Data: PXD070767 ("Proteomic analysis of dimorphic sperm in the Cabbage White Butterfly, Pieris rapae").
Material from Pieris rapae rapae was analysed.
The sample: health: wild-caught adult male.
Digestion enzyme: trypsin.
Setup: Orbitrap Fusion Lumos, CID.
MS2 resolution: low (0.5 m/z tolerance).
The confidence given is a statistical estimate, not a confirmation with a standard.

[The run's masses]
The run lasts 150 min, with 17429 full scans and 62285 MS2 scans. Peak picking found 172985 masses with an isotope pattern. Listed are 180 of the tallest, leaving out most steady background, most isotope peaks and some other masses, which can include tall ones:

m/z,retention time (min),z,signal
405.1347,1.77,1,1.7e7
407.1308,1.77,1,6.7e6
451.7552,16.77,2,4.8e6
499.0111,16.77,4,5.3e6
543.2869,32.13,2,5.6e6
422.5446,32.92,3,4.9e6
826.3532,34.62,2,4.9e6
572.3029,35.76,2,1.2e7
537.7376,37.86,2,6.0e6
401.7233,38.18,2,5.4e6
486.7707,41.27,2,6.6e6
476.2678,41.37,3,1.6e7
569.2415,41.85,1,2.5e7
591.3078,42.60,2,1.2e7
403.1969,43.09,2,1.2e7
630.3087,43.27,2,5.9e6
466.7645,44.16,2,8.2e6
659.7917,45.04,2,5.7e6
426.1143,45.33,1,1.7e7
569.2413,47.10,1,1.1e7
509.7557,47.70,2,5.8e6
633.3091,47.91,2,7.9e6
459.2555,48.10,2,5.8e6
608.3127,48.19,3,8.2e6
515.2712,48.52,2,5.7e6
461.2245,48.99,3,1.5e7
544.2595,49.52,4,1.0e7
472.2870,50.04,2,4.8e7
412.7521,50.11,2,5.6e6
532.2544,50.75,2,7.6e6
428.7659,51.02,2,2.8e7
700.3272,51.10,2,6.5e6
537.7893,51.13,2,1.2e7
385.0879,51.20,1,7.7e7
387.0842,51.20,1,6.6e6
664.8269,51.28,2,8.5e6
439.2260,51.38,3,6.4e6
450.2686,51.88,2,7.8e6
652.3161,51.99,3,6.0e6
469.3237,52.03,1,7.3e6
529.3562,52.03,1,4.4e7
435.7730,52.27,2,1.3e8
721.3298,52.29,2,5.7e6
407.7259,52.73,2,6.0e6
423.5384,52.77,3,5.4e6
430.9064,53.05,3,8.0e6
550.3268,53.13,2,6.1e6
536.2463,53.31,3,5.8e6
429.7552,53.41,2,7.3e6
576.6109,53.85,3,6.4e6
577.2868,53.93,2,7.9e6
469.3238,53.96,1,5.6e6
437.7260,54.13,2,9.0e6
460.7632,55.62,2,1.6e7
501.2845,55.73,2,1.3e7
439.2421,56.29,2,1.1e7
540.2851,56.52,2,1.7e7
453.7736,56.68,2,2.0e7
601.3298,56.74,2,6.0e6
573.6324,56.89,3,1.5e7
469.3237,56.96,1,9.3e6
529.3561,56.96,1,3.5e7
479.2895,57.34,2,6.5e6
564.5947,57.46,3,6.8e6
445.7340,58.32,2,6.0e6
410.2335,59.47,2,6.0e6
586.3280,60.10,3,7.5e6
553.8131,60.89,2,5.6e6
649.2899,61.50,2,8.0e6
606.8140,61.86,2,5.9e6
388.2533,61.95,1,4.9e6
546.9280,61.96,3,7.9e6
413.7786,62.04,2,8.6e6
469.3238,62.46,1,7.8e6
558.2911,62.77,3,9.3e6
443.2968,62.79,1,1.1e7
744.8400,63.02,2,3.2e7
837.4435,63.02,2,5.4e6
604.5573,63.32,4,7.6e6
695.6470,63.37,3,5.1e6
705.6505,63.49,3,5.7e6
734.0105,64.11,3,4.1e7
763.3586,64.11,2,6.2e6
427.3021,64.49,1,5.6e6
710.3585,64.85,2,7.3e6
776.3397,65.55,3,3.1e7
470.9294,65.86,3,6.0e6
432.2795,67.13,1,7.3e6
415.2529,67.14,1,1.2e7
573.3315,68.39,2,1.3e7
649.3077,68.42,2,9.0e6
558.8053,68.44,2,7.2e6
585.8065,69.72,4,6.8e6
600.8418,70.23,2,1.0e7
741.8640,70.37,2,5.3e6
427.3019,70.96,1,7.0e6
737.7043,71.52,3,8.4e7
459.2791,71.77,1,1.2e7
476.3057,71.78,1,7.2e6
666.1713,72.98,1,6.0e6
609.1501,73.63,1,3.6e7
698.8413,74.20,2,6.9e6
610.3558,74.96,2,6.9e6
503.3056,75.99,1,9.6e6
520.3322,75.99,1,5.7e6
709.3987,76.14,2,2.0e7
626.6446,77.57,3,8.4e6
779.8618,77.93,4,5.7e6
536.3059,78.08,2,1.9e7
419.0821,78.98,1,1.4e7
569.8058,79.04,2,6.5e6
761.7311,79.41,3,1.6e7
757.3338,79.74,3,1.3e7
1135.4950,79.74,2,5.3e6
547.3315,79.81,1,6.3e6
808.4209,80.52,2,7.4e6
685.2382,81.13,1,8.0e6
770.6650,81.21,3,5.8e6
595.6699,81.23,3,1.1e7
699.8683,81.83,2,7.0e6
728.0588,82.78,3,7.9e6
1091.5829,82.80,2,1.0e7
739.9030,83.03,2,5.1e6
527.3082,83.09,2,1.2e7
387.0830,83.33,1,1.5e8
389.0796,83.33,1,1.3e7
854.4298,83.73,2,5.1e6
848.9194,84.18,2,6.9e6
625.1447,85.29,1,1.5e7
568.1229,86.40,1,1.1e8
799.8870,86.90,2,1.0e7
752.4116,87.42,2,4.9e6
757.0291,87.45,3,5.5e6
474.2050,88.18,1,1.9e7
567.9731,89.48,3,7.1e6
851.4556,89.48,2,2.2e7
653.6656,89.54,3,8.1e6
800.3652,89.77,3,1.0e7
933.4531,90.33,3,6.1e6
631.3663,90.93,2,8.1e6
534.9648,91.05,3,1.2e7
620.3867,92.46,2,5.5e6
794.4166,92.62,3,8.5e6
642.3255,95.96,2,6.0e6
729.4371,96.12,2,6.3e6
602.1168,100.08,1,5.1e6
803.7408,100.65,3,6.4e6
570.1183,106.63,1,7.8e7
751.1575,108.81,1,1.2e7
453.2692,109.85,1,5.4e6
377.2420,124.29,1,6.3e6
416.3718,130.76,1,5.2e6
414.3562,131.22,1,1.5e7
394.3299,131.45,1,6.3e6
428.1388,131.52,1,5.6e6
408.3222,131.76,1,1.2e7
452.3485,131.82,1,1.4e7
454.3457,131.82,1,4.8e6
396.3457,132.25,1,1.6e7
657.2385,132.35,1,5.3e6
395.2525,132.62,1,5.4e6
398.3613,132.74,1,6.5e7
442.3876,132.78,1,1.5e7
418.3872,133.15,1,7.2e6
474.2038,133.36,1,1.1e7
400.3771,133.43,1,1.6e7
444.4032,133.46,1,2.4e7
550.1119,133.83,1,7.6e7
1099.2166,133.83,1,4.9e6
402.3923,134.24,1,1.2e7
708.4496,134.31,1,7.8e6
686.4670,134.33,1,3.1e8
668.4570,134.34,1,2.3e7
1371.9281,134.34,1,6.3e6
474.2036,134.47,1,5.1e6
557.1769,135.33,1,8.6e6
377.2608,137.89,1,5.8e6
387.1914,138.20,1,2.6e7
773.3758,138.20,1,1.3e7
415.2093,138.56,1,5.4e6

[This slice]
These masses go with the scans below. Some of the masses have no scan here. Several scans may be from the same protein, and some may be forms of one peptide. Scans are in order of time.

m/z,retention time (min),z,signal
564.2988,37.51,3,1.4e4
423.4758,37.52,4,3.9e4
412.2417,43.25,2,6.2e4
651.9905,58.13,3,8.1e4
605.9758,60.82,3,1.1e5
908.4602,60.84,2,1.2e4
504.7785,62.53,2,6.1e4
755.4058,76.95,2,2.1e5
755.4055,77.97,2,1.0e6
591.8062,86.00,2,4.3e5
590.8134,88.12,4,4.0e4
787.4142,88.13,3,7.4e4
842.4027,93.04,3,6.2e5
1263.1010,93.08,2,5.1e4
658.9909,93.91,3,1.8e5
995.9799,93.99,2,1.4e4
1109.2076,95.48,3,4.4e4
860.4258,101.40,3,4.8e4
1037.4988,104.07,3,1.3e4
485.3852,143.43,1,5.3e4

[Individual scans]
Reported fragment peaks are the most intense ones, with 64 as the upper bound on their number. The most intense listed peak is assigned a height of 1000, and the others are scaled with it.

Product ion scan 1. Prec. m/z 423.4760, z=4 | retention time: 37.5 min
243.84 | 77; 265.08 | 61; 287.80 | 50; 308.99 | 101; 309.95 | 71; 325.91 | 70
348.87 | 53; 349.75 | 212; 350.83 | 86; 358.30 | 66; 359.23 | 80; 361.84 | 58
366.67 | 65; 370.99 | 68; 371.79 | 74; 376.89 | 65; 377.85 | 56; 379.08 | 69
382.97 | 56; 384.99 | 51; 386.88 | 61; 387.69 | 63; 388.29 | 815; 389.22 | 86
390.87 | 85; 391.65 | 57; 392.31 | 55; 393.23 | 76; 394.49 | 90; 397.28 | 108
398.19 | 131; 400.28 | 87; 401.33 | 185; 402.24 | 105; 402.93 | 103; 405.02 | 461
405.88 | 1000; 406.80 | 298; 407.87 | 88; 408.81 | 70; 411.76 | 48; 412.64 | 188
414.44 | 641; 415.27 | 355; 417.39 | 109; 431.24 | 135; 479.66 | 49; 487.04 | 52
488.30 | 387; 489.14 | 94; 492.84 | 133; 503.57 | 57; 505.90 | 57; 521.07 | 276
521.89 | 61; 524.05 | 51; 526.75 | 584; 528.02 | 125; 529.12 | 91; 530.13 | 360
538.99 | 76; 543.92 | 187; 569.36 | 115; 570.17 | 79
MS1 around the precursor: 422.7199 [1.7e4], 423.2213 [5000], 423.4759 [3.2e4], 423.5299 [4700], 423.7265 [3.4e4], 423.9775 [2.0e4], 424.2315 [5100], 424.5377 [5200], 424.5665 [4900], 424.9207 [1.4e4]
Assignment: LTRDETNYGLPQKR - 95%
Fragment annotation: 431.24 is y3+ or y7++, 488.30 is y8++, 526.75 is y13+++

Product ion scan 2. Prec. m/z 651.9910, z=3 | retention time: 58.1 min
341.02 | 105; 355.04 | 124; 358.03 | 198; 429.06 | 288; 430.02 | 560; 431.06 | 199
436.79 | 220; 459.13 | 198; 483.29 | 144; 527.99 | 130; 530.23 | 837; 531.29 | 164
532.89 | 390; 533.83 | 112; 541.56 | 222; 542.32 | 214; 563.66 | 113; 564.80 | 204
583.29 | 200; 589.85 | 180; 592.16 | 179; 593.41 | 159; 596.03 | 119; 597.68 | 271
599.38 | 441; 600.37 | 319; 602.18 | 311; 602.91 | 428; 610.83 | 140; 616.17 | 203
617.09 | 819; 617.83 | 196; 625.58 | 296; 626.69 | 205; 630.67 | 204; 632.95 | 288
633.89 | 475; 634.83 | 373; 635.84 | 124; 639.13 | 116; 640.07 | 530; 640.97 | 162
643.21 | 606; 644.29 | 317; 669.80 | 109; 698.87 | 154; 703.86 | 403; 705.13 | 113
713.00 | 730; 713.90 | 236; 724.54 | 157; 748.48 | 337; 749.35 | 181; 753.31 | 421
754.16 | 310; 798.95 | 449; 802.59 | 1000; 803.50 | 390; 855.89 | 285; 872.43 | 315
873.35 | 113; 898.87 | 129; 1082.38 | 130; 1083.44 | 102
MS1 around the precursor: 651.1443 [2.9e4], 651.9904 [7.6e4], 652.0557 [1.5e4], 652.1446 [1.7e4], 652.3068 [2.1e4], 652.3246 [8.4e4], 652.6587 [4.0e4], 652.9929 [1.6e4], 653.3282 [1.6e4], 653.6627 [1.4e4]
Assignment: GTLC[+57.0215]GHNGWVTQIATNPK - 99%
Fragment annotation: 358.03 is y3+, 436.79 is y8++, 459.13 is y4+, 530.23 is y5+, 531.29 is y5+ isotope, 541.56 is b10++, 592.16 is b11++, 643.21 is y6+, 644.29 is y6+ isotope, 713.00 is b13++, 748.48 is b14++, 798.95 is b15++, 855.89 is b16++, 872.43 is y8+, 873.35 is y8+ isotope, 898.87 is y16++, 1082.38 is b10+, 1083.44 is b10+ isotope

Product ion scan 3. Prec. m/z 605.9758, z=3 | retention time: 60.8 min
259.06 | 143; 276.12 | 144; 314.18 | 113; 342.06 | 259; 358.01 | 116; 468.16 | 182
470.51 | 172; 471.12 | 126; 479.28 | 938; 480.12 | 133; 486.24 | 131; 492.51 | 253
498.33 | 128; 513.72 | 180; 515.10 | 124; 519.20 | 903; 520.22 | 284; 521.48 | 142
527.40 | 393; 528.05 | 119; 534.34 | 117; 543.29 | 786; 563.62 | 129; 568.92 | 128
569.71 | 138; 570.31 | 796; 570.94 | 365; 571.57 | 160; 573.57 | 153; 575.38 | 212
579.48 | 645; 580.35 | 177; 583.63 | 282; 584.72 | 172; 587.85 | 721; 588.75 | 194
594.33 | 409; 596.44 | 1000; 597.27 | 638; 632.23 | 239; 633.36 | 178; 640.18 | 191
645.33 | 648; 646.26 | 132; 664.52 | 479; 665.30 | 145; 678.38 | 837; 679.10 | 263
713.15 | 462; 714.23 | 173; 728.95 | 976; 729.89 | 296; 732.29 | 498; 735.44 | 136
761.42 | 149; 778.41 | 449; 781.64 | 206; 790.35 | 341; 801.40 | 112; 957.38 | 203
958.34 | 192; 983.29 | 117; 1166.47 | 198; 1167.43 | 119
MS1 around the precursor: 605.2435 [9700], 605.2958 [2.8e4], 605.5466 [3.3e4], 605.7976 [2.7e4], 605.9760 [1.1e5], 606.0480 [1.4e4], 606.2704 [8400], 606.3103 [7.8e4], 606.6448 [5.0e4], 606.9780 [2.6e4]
Assignment: EMVEELKPEVINETR - 99%
Fragment annotation: 259.06 is y2-NH3+, 276.12 is y2+, 342.06 is b3-H2O+, 519.20 is y4+, 520.22 is y4+ isotope, 534.34 is b9-H2O++ or y9-H2O++, 543.29 is y9++ or b9++, 632.23 is y5+, 664.52 is y11++, 728.95 is y12++, 778.41 is y13++, 957.38 is y8+

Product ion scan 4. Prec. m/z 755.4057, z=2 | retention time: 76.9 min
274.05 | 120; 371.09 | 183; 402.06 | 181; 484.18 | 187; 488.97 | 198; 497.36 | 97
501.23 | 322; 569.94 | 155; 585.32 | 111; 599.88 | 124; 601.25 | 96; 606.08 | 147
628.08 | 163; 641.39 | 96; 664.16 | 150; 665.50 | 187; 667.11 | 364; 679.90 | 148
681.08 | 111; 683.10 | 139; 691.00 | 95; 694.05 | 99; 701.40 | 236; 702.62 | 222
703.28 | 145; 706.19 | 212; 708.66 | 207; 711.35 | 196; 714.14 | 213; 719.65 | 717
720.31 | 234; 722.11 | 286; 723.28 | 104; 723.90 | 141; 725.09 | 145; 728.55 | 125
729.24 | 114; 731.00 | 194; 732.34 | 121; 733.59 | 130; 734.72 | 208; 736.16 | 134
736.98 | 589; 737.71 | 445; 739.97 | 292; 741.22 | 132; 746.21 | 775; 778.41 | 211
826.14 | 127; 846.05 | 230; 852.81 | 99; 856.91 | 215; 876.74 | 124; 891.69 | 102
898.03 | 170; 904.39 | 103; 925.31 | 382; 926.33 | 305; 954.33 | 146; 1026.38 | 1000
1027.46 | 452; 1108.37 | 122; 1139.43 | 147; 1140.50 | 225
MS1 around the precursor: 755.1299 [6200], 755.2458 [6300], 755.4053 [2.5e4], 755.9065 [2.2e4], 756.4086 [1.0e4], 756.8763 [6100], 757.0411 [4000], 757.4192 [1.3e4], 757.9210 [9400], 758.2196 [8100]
Assignment: IGEALTFNYVQVR - 99%
Fragment annotation: 274.05 is y2+, 371.09 is b4+, 402.06 is y3+, 484.18 is b5+, 501.23 is y4+, 585.32 is b6+, 664.16 is y5+, 732.34 is b7+, 746.21 is prec-H2O++, 778.41 is y6+, 925.31 is y7+, 1026.38 is y8+, 1027.46 is y8+ isotope, 1108.37 is b10+, 1139.43 is y9+

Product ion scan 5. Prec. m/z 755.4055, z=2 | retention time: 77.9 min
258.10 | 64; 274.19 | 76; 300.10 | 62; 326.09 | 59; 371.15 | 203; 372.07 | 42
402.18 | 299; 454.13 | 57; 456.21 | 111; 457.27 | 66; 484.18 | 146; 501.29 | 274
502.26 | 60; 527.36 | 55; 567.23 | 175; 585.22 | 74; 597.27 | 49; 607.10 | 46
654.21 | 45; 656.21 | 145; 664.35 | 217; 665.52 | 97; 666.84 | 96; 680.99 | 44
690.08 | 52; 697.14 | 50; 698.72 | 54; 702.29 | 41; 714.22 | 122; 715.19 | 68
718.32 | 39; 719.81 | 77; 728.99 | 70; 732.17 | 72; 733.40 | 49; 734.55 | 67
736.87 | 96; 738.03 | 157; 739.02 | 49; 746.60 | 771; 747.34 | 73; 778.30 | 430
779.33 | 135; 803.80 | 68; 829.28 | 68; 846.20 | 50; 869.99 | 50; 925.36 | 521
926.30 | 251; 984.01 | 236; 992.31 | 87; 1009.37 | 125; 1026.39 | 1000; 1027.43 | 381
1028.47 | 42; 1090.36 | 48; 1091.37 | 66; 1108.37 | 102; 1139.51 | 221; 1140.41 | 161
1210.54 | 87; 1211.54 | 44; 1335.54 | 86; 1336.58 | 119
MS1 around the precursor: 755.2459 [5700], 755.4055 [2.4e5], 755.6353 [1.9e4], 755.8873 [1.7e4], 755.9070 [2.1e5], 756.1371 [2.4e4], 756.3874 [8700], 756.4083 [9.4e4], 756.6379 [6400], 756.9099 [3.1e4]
The same precursor as scan 4. Recurring here: that scan's y2+, y3+, y4+, y5+, y6+, y7+, y8+ and y9+.
Assignment: IGEALTFNYVQVR - 99%
Fragment annotation: 274.19 is y2+, 300.10 is b3+, 371.15 is b4+, 372.07 is b4+ isotope, 402.18 is y3+, 456.21 is a5+, 484.18 is b5+, 501.29 is y4+, 502.26 is y4+ isotope, 567.23 is b6-H2O+, 585.22 is b6+, 664.35 is y5+, 665.52 is y5+ isotope, 698.72 is y12++, 714.22 is b7-H2O+, 715.19 is b7-H2O+ isotope, 732.17 is b7+, 746.60 is prec-H2O++, 778.30 is y6+, 779.33 is y6+ isotope, 829.28 is b8-NH3+, 846.20 is b8+, 925.36 is y7+, 926.30 is y7+ isotope, 992.31 is b9-NH3+, 1009.37 is b9+, 1026.39 is y8+, 1027.43 is y8+ isotope, 1090.36 is b10-H2O+, 1091.37 is b10-NH3+, 1108.37 is b10+, 1139.51 is y9+, 1140.41 is y9+ isotope, 1210.54 is y10+, 1211.54 is y10+ isotope, 1335.54 is b12+

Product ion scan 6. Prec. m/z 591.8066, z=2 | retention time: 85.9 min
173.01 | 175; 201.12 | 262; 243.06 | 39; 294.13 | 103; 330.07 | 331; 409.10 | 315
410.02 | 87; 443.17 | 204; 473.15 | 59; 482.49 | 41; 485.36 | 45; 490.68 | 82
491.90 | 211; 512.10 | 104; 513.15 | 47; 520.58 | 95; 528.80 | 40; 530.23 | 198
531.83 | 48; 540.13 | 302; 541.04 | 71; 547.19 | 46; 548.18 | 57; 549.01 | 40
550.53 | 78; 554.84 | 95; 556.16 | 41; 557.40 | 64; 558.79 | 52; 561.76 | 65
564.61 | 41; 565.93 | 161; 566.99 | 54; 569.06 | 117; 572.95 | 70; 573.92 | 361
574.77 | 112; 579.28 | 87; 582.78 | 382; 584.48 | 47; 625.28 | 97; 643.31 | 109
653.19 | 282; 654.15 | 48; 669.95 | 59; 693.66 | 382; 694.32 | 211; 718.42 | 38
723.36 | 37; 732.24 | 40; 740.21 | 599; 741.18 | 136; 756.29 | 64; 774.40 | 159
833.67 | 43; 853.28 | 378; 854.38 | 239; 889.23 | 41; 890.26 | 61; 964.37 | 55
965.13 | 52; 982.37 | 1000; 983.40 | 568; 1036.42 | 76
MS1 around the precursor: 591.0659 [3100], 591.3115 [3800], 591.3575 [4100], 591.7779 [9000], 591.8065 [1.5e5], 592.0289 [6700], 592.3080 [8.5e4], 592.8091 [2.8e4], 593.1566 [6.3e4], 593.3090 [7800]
Assignment: SIELSIMDFK - 99%
Fragment annotation: 173.01 is a2+, 201.12 is b2+, 294.13 is y2+, 330.07 is b3+, 409.10 is y3+, 410.02 is y3+ isotope, 443.17 is b4+, 491.90 is y8++, 512.10 is b5-H2O+, 513.15 is b5-H2O+ isotope, 530.23 is b5+, 540.13 is y4+, 541.04 is y4+ isotope, 548.18 is y9++, 582.78 is prec-H2O++, 625.28 is b6-H2O+, 643.31 is b6+, 653.19 is y5+, 654.15 is y5+ isotope, 740.21 is y6+, 741.18 is y6+ isotope, 756.29 is b7-H2O+, 774.40 is b7+, 853.28 is y7+, 854.38 is y7+ isotope, 889.23 is b8+, 964.37 is y8-H2O+, 982.37 is y8+, 983.40 is y8+ isotope, 1036.42 is b9+

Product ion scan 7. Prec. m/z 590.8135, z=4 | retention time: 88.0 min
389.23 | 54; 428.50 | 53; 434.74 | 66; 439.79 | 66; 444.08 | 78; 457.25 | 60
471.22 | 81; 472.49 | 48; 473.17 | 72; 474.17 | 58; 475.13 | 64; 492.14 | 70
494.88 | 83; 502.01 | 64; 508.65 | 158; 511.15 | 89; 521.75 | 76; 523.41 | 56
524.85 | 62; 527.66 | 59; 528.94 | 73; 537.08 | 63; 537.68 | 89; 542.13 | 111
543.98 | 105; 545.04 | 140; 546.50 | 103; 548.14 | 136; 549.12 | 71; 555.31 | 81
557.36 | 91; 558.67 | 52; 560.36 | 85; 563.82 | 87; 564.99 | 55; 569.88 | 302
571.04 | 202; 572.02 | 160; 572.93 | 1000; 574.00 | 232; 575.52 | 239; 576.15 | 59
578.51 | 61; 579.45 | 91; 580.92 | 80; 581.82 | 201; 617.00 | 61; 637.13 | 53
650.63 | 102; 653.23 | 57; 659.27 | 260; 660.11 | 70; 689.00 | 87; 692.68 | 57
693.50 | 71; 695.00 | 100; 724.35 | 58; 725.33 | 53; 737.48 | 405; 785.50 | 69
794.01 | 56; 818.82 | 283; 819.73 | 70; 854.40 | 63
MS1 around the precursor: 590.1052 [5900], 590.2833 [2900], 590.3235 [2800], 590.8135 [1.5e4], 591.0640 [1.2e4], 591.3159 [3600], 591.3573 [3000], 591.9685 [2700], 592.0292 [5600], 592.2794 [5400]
Assignment: VAAVLGAAAYGVSQSLFTVEGGHR - 90%
Fragment annotation: 511.15 is b6+, 546.50 is y15+++, 555.31 is y5+, 569.88 is y16+++ or b18+++, 659.27 is y12++, 724.35 is b9+, 737.48 is y14++, 818.82 is y15++

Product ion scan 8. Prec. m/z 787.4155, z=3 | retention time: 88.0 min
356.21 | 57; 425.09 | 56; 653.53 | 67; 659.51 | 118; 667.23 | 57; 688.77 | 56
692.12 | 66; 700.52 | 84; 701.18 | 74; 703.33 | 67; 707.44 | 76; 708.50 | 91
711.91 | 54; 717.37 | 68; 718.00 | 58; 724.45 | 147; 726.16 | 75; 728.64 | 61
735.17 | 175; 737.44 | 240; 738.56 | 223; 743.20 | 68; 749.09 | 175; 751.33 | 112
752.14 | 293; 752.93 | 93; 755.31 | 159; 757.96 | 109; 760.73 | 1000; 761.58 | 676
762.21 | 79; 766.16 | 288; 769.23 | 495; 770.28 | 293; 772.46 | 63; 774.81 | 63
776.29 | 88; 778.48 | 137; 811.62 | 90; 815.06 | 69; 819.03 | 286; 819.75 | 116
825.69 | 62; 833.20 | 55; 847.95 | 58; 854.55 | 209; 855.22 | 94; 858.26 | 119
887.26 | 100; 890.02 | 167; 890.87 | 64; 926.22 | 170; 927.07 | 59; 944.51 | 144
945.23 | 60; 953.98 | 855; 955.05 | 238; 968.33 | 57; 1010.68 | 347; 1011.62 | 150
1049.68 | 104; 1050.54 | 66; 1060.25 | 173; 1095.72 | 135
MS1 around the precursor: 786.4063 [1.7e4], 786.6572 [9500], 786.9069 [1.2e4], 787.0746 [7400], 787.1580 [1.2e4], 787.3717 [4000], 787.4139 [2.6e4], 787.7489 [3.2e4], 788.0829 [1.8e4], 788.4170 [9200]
Same neutral mass as scan 7, in a different charge state and at about the same time. Shared peaks include that scan's b9+, y12++ and y15++.
Assignment: VAAVLGAAAYGVSQSLFTVEGGHR - 90%
Fragment annotation: 653.53 is b8+, 659.51 is y12++, 724.45 is b9+, 737.44 is y14++ or y7-H2O+, 755.31 is y7+, 819.03 is y15++, 890.02 is y17++, 944.51 is b11+, 953.98 is y19++, 1010.68 is y20++, 1060.25 is y21++, 1095.72 is y22++

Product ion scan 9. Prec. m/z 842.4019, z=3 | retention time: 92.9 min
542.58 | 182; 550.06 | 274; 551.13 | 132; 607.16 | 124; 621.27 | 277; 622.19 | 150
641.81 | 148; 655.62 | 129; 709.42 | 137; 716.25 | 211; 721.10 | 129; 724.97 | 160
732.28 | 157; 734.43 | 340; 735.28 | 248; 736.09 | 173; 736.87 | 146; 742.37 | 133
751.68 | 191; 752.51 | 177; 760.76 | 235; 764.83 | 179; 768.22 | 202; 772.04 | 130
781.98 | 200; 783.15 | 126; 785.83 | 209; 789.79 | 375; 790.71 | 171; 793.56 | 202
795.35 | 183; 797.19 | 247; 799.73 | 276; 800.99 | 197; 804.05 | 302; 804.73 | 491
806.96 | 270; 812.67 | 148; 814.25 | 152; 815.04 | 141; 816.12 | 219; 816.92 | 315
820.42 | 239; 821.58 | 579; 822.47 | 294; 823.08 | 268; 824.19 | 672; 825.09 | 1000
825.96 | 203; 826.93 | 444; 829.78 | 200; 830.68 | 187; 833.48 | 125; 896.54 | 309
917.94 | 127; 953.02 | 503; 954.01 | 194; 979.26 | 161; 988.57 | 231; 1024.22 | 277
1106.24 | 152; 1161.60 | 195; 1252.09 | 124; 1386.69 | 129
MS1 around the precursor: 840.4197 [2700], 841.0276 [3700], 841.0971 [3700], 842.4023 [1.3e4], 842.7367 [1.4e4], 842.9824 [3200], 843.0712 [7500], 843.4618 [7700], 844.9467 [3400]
Assignment: NSPFTYDVVDNLGNAAIIAENC[+57.0215]K - 45%; NSPFTYDVVDNIGNAAIIAENC[+57.0215]K - 45%
Fragment annotation for the first candidate: 550.06 is y4+, 551.13 is y4+ isotope, 621.27 is y5+, 622.19 is y5+ isotope, 716.25 is y6-H2O+, 734.43 is y6+, 751.68 is y14++, 804.73 is b15++, 825.09 is b7+, 825.96 is b7+ isotope, 896.54 is b17++, 953.02 is b18++, 988.57 is b19++

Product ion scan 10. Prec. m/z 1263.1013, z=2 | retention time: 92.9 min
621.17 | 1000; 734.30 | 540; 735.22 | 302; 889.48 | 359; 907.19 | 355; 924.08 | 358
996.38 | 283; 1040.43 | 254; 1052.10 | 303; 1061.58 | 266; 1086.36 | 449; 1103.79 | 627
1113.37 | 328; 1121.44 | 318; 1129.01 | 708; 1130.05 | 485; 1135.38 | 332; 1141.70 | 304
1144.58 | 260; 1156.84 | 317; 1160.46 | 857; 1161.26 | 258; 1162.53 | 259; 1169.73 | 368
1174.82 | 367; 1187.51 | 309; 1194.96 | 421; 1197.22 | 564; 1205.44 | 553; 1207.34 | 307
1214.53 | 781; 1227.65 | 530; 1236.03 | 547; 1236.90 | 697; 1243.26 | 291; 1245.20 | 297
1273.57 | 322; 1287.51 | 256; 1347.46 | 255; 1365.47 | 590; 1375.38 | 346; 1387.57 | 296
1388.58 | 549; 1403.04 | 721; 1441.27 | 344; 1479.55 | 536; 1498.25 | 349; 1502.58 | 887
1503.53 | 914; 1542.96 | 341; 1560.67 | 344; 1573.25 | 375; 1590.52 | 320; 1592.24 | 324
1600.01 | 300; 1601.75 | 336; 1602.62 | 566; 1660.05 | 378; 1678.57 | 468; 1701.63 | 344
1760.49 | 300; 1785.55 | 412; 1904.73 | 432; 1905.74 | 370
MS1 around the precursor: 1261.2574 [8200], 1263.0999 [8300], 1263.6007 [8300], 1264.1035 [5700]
Assignment: NSPFTYDVVDNLGNAAIIAENC[+57.0215]K - 50%; NSPFTYDVVDNIGNAAIIAENC[+57.0215]K - 50%
Fragment annotation for the first candidate: 621.17 is y5+, 734.30 is y6+, 735.22 is y6+ isotope, 1040.43 is y19++, 1121.44 is b10-NH3+, 1160.46 is y11+, 1161.26 is y11+ isotope, 1162.53 is y21++, 1273.57 is y12+, 1347.46 is b12-H2O+, 1365.47 is b12+, 1387.57 is y13+, 1502.58 is y14+, 1503.53 is y14+ isotope, 1601.75 is y15+, 1678.57 is b16+, 1904.73 is b18+, 1905.74 is b18+ isotope

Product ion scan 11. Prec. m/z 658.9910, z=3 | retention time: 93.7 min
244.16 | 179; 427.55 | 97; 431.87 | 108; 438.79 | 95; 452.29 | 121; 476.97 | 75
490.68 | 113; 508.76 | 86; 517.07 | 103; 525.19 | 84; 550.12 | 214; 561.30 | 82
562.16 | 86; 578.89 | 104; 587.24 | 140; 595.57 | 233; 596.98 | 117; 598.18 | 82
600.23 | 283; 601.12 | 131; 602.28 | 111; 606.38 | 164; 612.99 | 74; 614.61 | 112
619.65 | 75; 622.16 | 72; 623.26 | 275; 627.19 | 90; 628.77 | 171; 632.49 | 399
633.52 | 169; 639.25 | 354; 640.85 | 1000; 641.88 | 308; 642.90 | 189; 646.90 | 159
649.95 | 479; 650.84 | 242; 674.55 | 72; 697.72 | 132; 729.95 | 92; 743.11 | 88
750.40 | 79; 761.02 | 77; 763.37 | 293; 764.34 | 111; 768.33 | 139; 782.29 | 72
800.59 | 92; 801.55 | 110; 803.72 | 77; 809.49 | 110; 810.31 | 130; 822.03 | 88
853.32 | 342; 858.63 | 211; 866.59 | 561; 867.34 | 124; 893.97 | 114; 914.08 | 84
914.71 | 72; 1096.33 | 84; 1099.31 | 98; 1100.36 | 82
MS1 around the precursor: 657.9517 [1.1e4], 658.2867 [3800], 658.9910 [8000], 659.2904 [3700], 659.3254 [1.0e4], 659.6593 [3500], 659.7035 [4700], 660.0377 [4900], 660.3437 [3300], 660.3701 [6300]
Assignment: MNANSFITGYLYNELPK - 45%; MNANSFITGYLYNEIPK - 45%
Fragment annotation for the first candidate: 244.16 is y2+, 438.79 is y7++, 550.12 is b10++, 600.23 is y5+, 601.12 is y5+ isotope, 750.40 is a7+, 763.37 is y6+, 764.34 is y6+ isotope, 866.59 is b15++, 1099.31 is b10+, 1100.36 is b10+ isotope

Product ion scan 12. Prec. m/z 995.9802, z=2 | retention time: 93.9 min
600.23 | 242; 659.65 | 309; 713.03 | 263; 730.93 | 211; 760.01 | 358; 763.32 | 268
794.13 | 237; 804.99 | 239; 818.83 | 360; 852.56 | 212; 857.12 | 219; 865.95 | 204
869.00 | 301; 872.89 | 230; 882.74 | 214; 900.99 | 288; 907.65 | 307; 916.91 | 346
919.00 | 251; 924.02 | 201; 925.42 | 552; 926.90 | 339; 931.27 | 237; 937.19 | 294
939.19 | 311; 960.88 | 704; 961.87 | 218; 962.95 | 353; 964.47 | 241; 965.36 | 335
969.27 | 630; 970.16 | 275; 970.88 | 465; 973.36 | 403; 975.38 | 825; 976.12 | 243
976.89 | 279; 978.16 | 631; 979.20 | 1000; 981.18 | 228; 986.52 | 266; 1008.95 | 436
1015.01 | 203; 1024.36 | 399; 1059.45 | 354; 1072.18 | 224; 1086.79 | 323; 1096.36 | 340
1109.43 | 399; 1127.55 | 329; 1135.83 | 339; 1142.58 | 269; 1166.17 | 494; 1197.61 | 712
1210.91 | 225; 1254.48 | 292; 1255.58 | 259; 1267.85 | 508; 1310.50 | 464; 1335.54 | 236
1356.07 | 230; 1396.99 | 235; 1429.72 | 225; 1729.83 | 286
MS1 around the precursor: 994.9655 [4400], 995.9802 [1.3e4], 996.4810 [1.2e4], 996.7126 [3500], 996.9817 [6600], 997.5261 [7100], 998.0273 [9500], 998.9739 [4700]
Assignment: M[+15.9949]NANSFITGYLYNELPK - 45%; M[+15.9949]NANSFITGYLYNEIPK - 45%
Fragment annotation for the first candidate: 600.23 is y5+, 763.32 is y6+, 794.13 is b7+, 1096.36 is y9+, 1197.61 is y10+, 1310.50 is y11+, 1729.83 is y15+

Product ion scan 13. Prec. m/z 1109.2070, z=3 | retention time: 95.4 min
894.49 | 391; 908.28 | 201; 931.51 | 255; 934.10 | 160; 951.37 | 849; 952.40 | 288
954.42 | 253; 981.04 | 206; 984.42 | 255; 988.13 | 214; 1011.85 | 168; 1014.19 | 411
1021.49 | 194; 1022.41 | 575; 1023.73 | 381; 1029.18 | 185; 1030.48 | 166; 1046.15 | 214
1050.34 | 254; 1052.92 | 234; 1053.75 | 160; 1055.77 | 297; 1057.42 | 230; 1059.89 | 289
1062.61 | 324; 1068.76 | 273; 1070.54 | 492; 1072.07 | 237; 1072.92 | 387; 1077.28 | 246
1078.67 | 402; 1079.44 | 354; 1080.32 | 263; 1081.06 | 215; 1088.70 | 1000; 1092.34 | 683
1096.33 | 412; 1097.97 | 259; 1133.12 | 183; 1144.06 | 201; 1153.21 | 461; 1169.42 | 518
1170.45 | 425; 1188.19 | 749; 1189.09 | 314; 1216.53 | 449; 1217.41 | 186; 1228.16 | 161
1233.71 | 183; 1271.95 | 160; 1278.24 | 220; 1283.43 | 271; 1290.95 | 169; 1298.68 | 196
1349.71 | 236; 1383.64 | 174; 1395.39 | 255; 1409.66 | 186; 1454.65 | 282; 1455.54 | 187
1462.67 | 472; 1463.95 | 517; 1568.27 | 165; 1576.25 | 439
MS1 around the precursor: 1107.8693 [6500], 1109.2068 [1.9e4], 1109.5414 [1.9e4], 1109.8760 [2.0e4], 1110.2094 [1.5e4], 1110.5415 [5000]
Assignment: SKADPPQC[+57.0215]LSLAWSTDGQTLFAGYTDNIIR - 90%
Fragment annotation: 894.49 is y7+, 951.37 is y8+, 952.40 is y8+ isotope, 1022.41 is y9+, 1169.42 is y10+, 1170.45 is y10+ isotope, 1188.19 is b22++, 1216.53 is b23++, 1383.64 is y12+, 1454.65 is b13+, 1455.54 is b13+ isotope, 1462.67 is y26++, 1576.25 is b29++

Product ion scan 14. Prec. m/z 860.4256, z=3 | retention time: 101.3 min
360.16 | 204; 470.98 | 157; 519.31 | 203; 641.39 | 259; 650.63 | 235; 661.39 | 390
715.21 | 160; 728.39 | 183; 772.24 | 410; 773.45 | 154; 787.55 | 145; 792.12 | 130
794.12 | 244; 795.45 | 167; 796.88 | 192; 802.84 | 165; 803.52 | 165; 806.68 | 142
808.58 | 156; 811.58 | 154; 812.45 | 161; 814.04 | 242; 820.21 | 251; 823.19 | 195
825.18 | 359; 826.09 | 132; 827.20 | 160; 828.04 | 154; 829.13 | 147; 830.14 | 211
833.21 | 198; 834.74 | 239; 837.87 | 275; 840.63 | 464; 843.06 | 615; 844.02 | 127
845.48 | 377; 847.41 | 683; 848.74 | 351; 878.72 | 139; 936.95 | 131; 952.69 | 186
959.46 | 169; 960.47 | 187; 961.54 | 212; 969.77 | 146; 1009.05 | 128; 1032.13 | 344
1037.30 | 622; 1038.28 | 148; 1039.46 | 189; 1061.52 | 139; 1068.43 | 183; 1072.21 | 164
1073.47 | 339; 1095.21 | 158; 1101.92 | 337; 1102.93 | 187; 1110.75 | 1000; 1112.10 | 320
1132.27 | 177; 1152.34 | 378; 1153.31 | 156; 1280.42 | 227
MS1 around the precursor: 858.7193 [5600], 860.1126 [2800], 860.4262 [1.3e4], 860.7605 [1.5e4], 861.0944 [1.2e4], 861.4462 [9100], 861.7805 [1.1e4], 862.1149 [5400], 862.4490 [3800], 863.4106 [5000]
Assignment: VFLPGNSLMINLQDPSFDDLSEK - 90%
Fragment annotation: 360.16 is b3+, 519.31 is y9++, 650.63 is b12++, 715.21 is b7+, 772.24 is b14++, 820.21 is b15++, 959.46 is b9+, 1037.30 is y9+, 1038.28 is y9+ isotope, 1110.75 is y20++, 1152.34 is y10+, 1153.31 is y10+ isotope, 1280.42 is y11+

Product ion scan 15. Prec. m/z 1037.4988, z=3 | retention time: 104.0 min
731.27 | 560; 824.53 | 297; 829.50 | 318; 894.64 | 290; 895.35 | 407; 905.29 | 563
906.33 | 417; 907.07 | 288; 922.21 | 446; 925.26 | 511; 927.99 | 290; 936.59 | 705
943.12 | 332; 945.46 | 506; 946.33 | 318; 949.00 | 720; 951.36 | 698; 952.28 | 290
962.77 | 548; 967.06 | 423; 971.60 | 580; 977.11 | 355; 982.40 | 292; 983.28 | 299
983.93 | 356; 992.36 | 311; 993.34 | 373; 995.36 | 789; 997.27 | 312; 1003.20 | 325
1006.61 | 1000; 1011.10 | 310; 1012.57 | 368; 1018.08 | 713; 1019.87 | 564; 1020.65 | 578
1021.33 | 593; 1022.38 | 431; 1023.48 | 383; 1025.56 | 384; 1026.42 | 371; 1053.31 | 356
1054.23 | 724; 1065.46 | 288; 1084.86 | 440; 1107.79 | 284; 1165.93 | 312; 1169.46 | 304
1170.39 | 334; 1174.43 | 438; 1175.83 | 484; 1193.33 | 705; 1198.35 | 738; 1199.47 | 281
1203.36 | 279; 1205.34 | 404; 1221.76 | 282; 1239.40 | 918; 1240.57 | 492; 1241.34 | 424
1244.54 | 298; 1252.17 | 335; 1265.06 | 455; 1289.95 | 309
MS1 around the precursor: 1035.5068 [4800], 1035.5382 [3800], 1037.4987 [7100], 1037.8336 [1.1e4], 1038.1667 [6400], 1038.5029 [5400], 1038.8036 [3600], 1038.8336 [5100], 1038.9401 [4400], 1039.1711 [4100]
Compared with scan 13, this peptide measures about 215.12 Da lighter. Shared peaks include scan 13's y8+ and y10+. Moved by the same mass: scan 13's b13+ to 1239.40 (b11+ here).
Assignment: ADPPQC[+57.0215]LSLAWSTDGQTLFAGYTDNIIR - 90%
Fragment annotation: 731.27 is y6+, 936.59 is y17++, 951.36 is y8+, 952.28 is y8+ isotope, 971.60 is b18++, 982.40 is b9+, 1053.31 is b10+, 1065.46 is y19++, 1169.46 is y10+, 1221.76 is y22++, 1239.40 is b11+, 1240.57 is b11+ isotope

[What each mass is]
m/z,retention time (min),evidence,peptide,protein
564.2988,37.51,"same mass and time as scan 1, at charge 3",LTRDETNYGLPQKR,Small ribosomal subunit protein RACK1 (A0A9P0XCW4)
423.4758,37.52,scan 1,LTRDETNYGLPQKR,Small ribosomal subunit protein RACK1 (A0A9P0XCW4)
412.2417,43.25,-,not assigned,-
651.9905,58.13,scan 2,GTLC[+57.0215]GHNGWVTQIATNPK,Small ribosomal subunit protein RACK1 (A0A9P0XCW4)
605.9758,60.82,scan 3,EMVEELKPEVINETR,Small ribosomal subunit protein RACK1 (A0A9P0XCW4)
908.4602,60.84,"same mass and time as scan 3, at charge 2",EMVEELKPEVINETR,Small ribosomal subunit protein RACK1 (A0A9P0XCW4)
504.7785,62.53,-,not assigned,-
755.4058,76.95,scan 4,IGEALTFNYVQVR,Uncharacterized protein (A0A821WY30)
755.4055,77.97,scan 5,IGEALTFNYVQVR,Uncharacterized protein (A0A821WY30)
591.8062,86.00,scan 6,SIELSIMDFK,Uncharacterized protein (A0A821WY30)
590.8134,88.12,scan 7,VAAVLGAAAYGVSQSLFTVEGGHR,Prohibitin (A0A9P0T694)
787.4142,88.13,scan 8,VAAVLGAAAYGVSQSLFTVEGGHR,Prohibitin (A0A9P0T694)
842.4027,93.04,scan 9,NSPFTYDVVDNLGNAAIIAENC[+57.0215]K (I or L uncertain),Uncharacterized protein (A0A821WY30)
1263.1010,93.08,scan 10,NSPFTYDVVDNLGNAAIIAENC[+57.0215]K (I or L uncertain),Uncharacterized protein (A0A821WY30)
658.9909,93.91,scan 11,MNANSFITGYLYNELPK (I or L uncertain),Uncharacterized protein (A0A821WY30)
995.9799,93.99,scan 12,M[+15.9949]NANSFITGYLYNELPK (I or L uncertain),Uncharacterized protein (A0A821WY30)
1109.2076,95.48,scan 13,SKADPPQC[+57.0215]LSLAWSTDGQTLFAGYTDNIIR,Small ribosomal subunit protein RACK1 (A0A9P0XCW4)
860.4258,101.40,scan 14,VFLPGNSLMINLQDPSFDDLSEK,Prohibitin (A0A9P0T694)
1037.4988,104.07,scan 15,ADPPQC[+57.0215]LSLAWSTDGQTLFAGYTDNIIR,Small ribosomal subunit protein RACK1 (A0A9P0XCW4)
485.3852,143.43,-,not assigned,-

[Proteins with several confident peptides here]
- Scans 1, 2, 3, 13 and 15: 5 peptides of Small ribosomal subunit protein RACK1 (PIBRA_LOCUS6824, A0A9P0XCW4, Pieris brassicae). These scans cover residues 9-26, 45-58 and 265-309 of its 318 residues.
- Scans 4, 5, 6, 9, 10, 11 and 12: 4 peptides of Uncharacterized protein (PMACD_LOCUS13971, A0A821WY30, Pieris macdunnoughi). These scans cover residues 150-172, 348-360, 405-414 and 421-437 of its 536 residues.
- Scans 7, 8 and 14: 2 peptides of Prohibitin (PIBRA_LOCUS1892, A0A9P0T694, Pieris brassicae). These scans cover residues 27-50 and 272-294 of its 299 residues.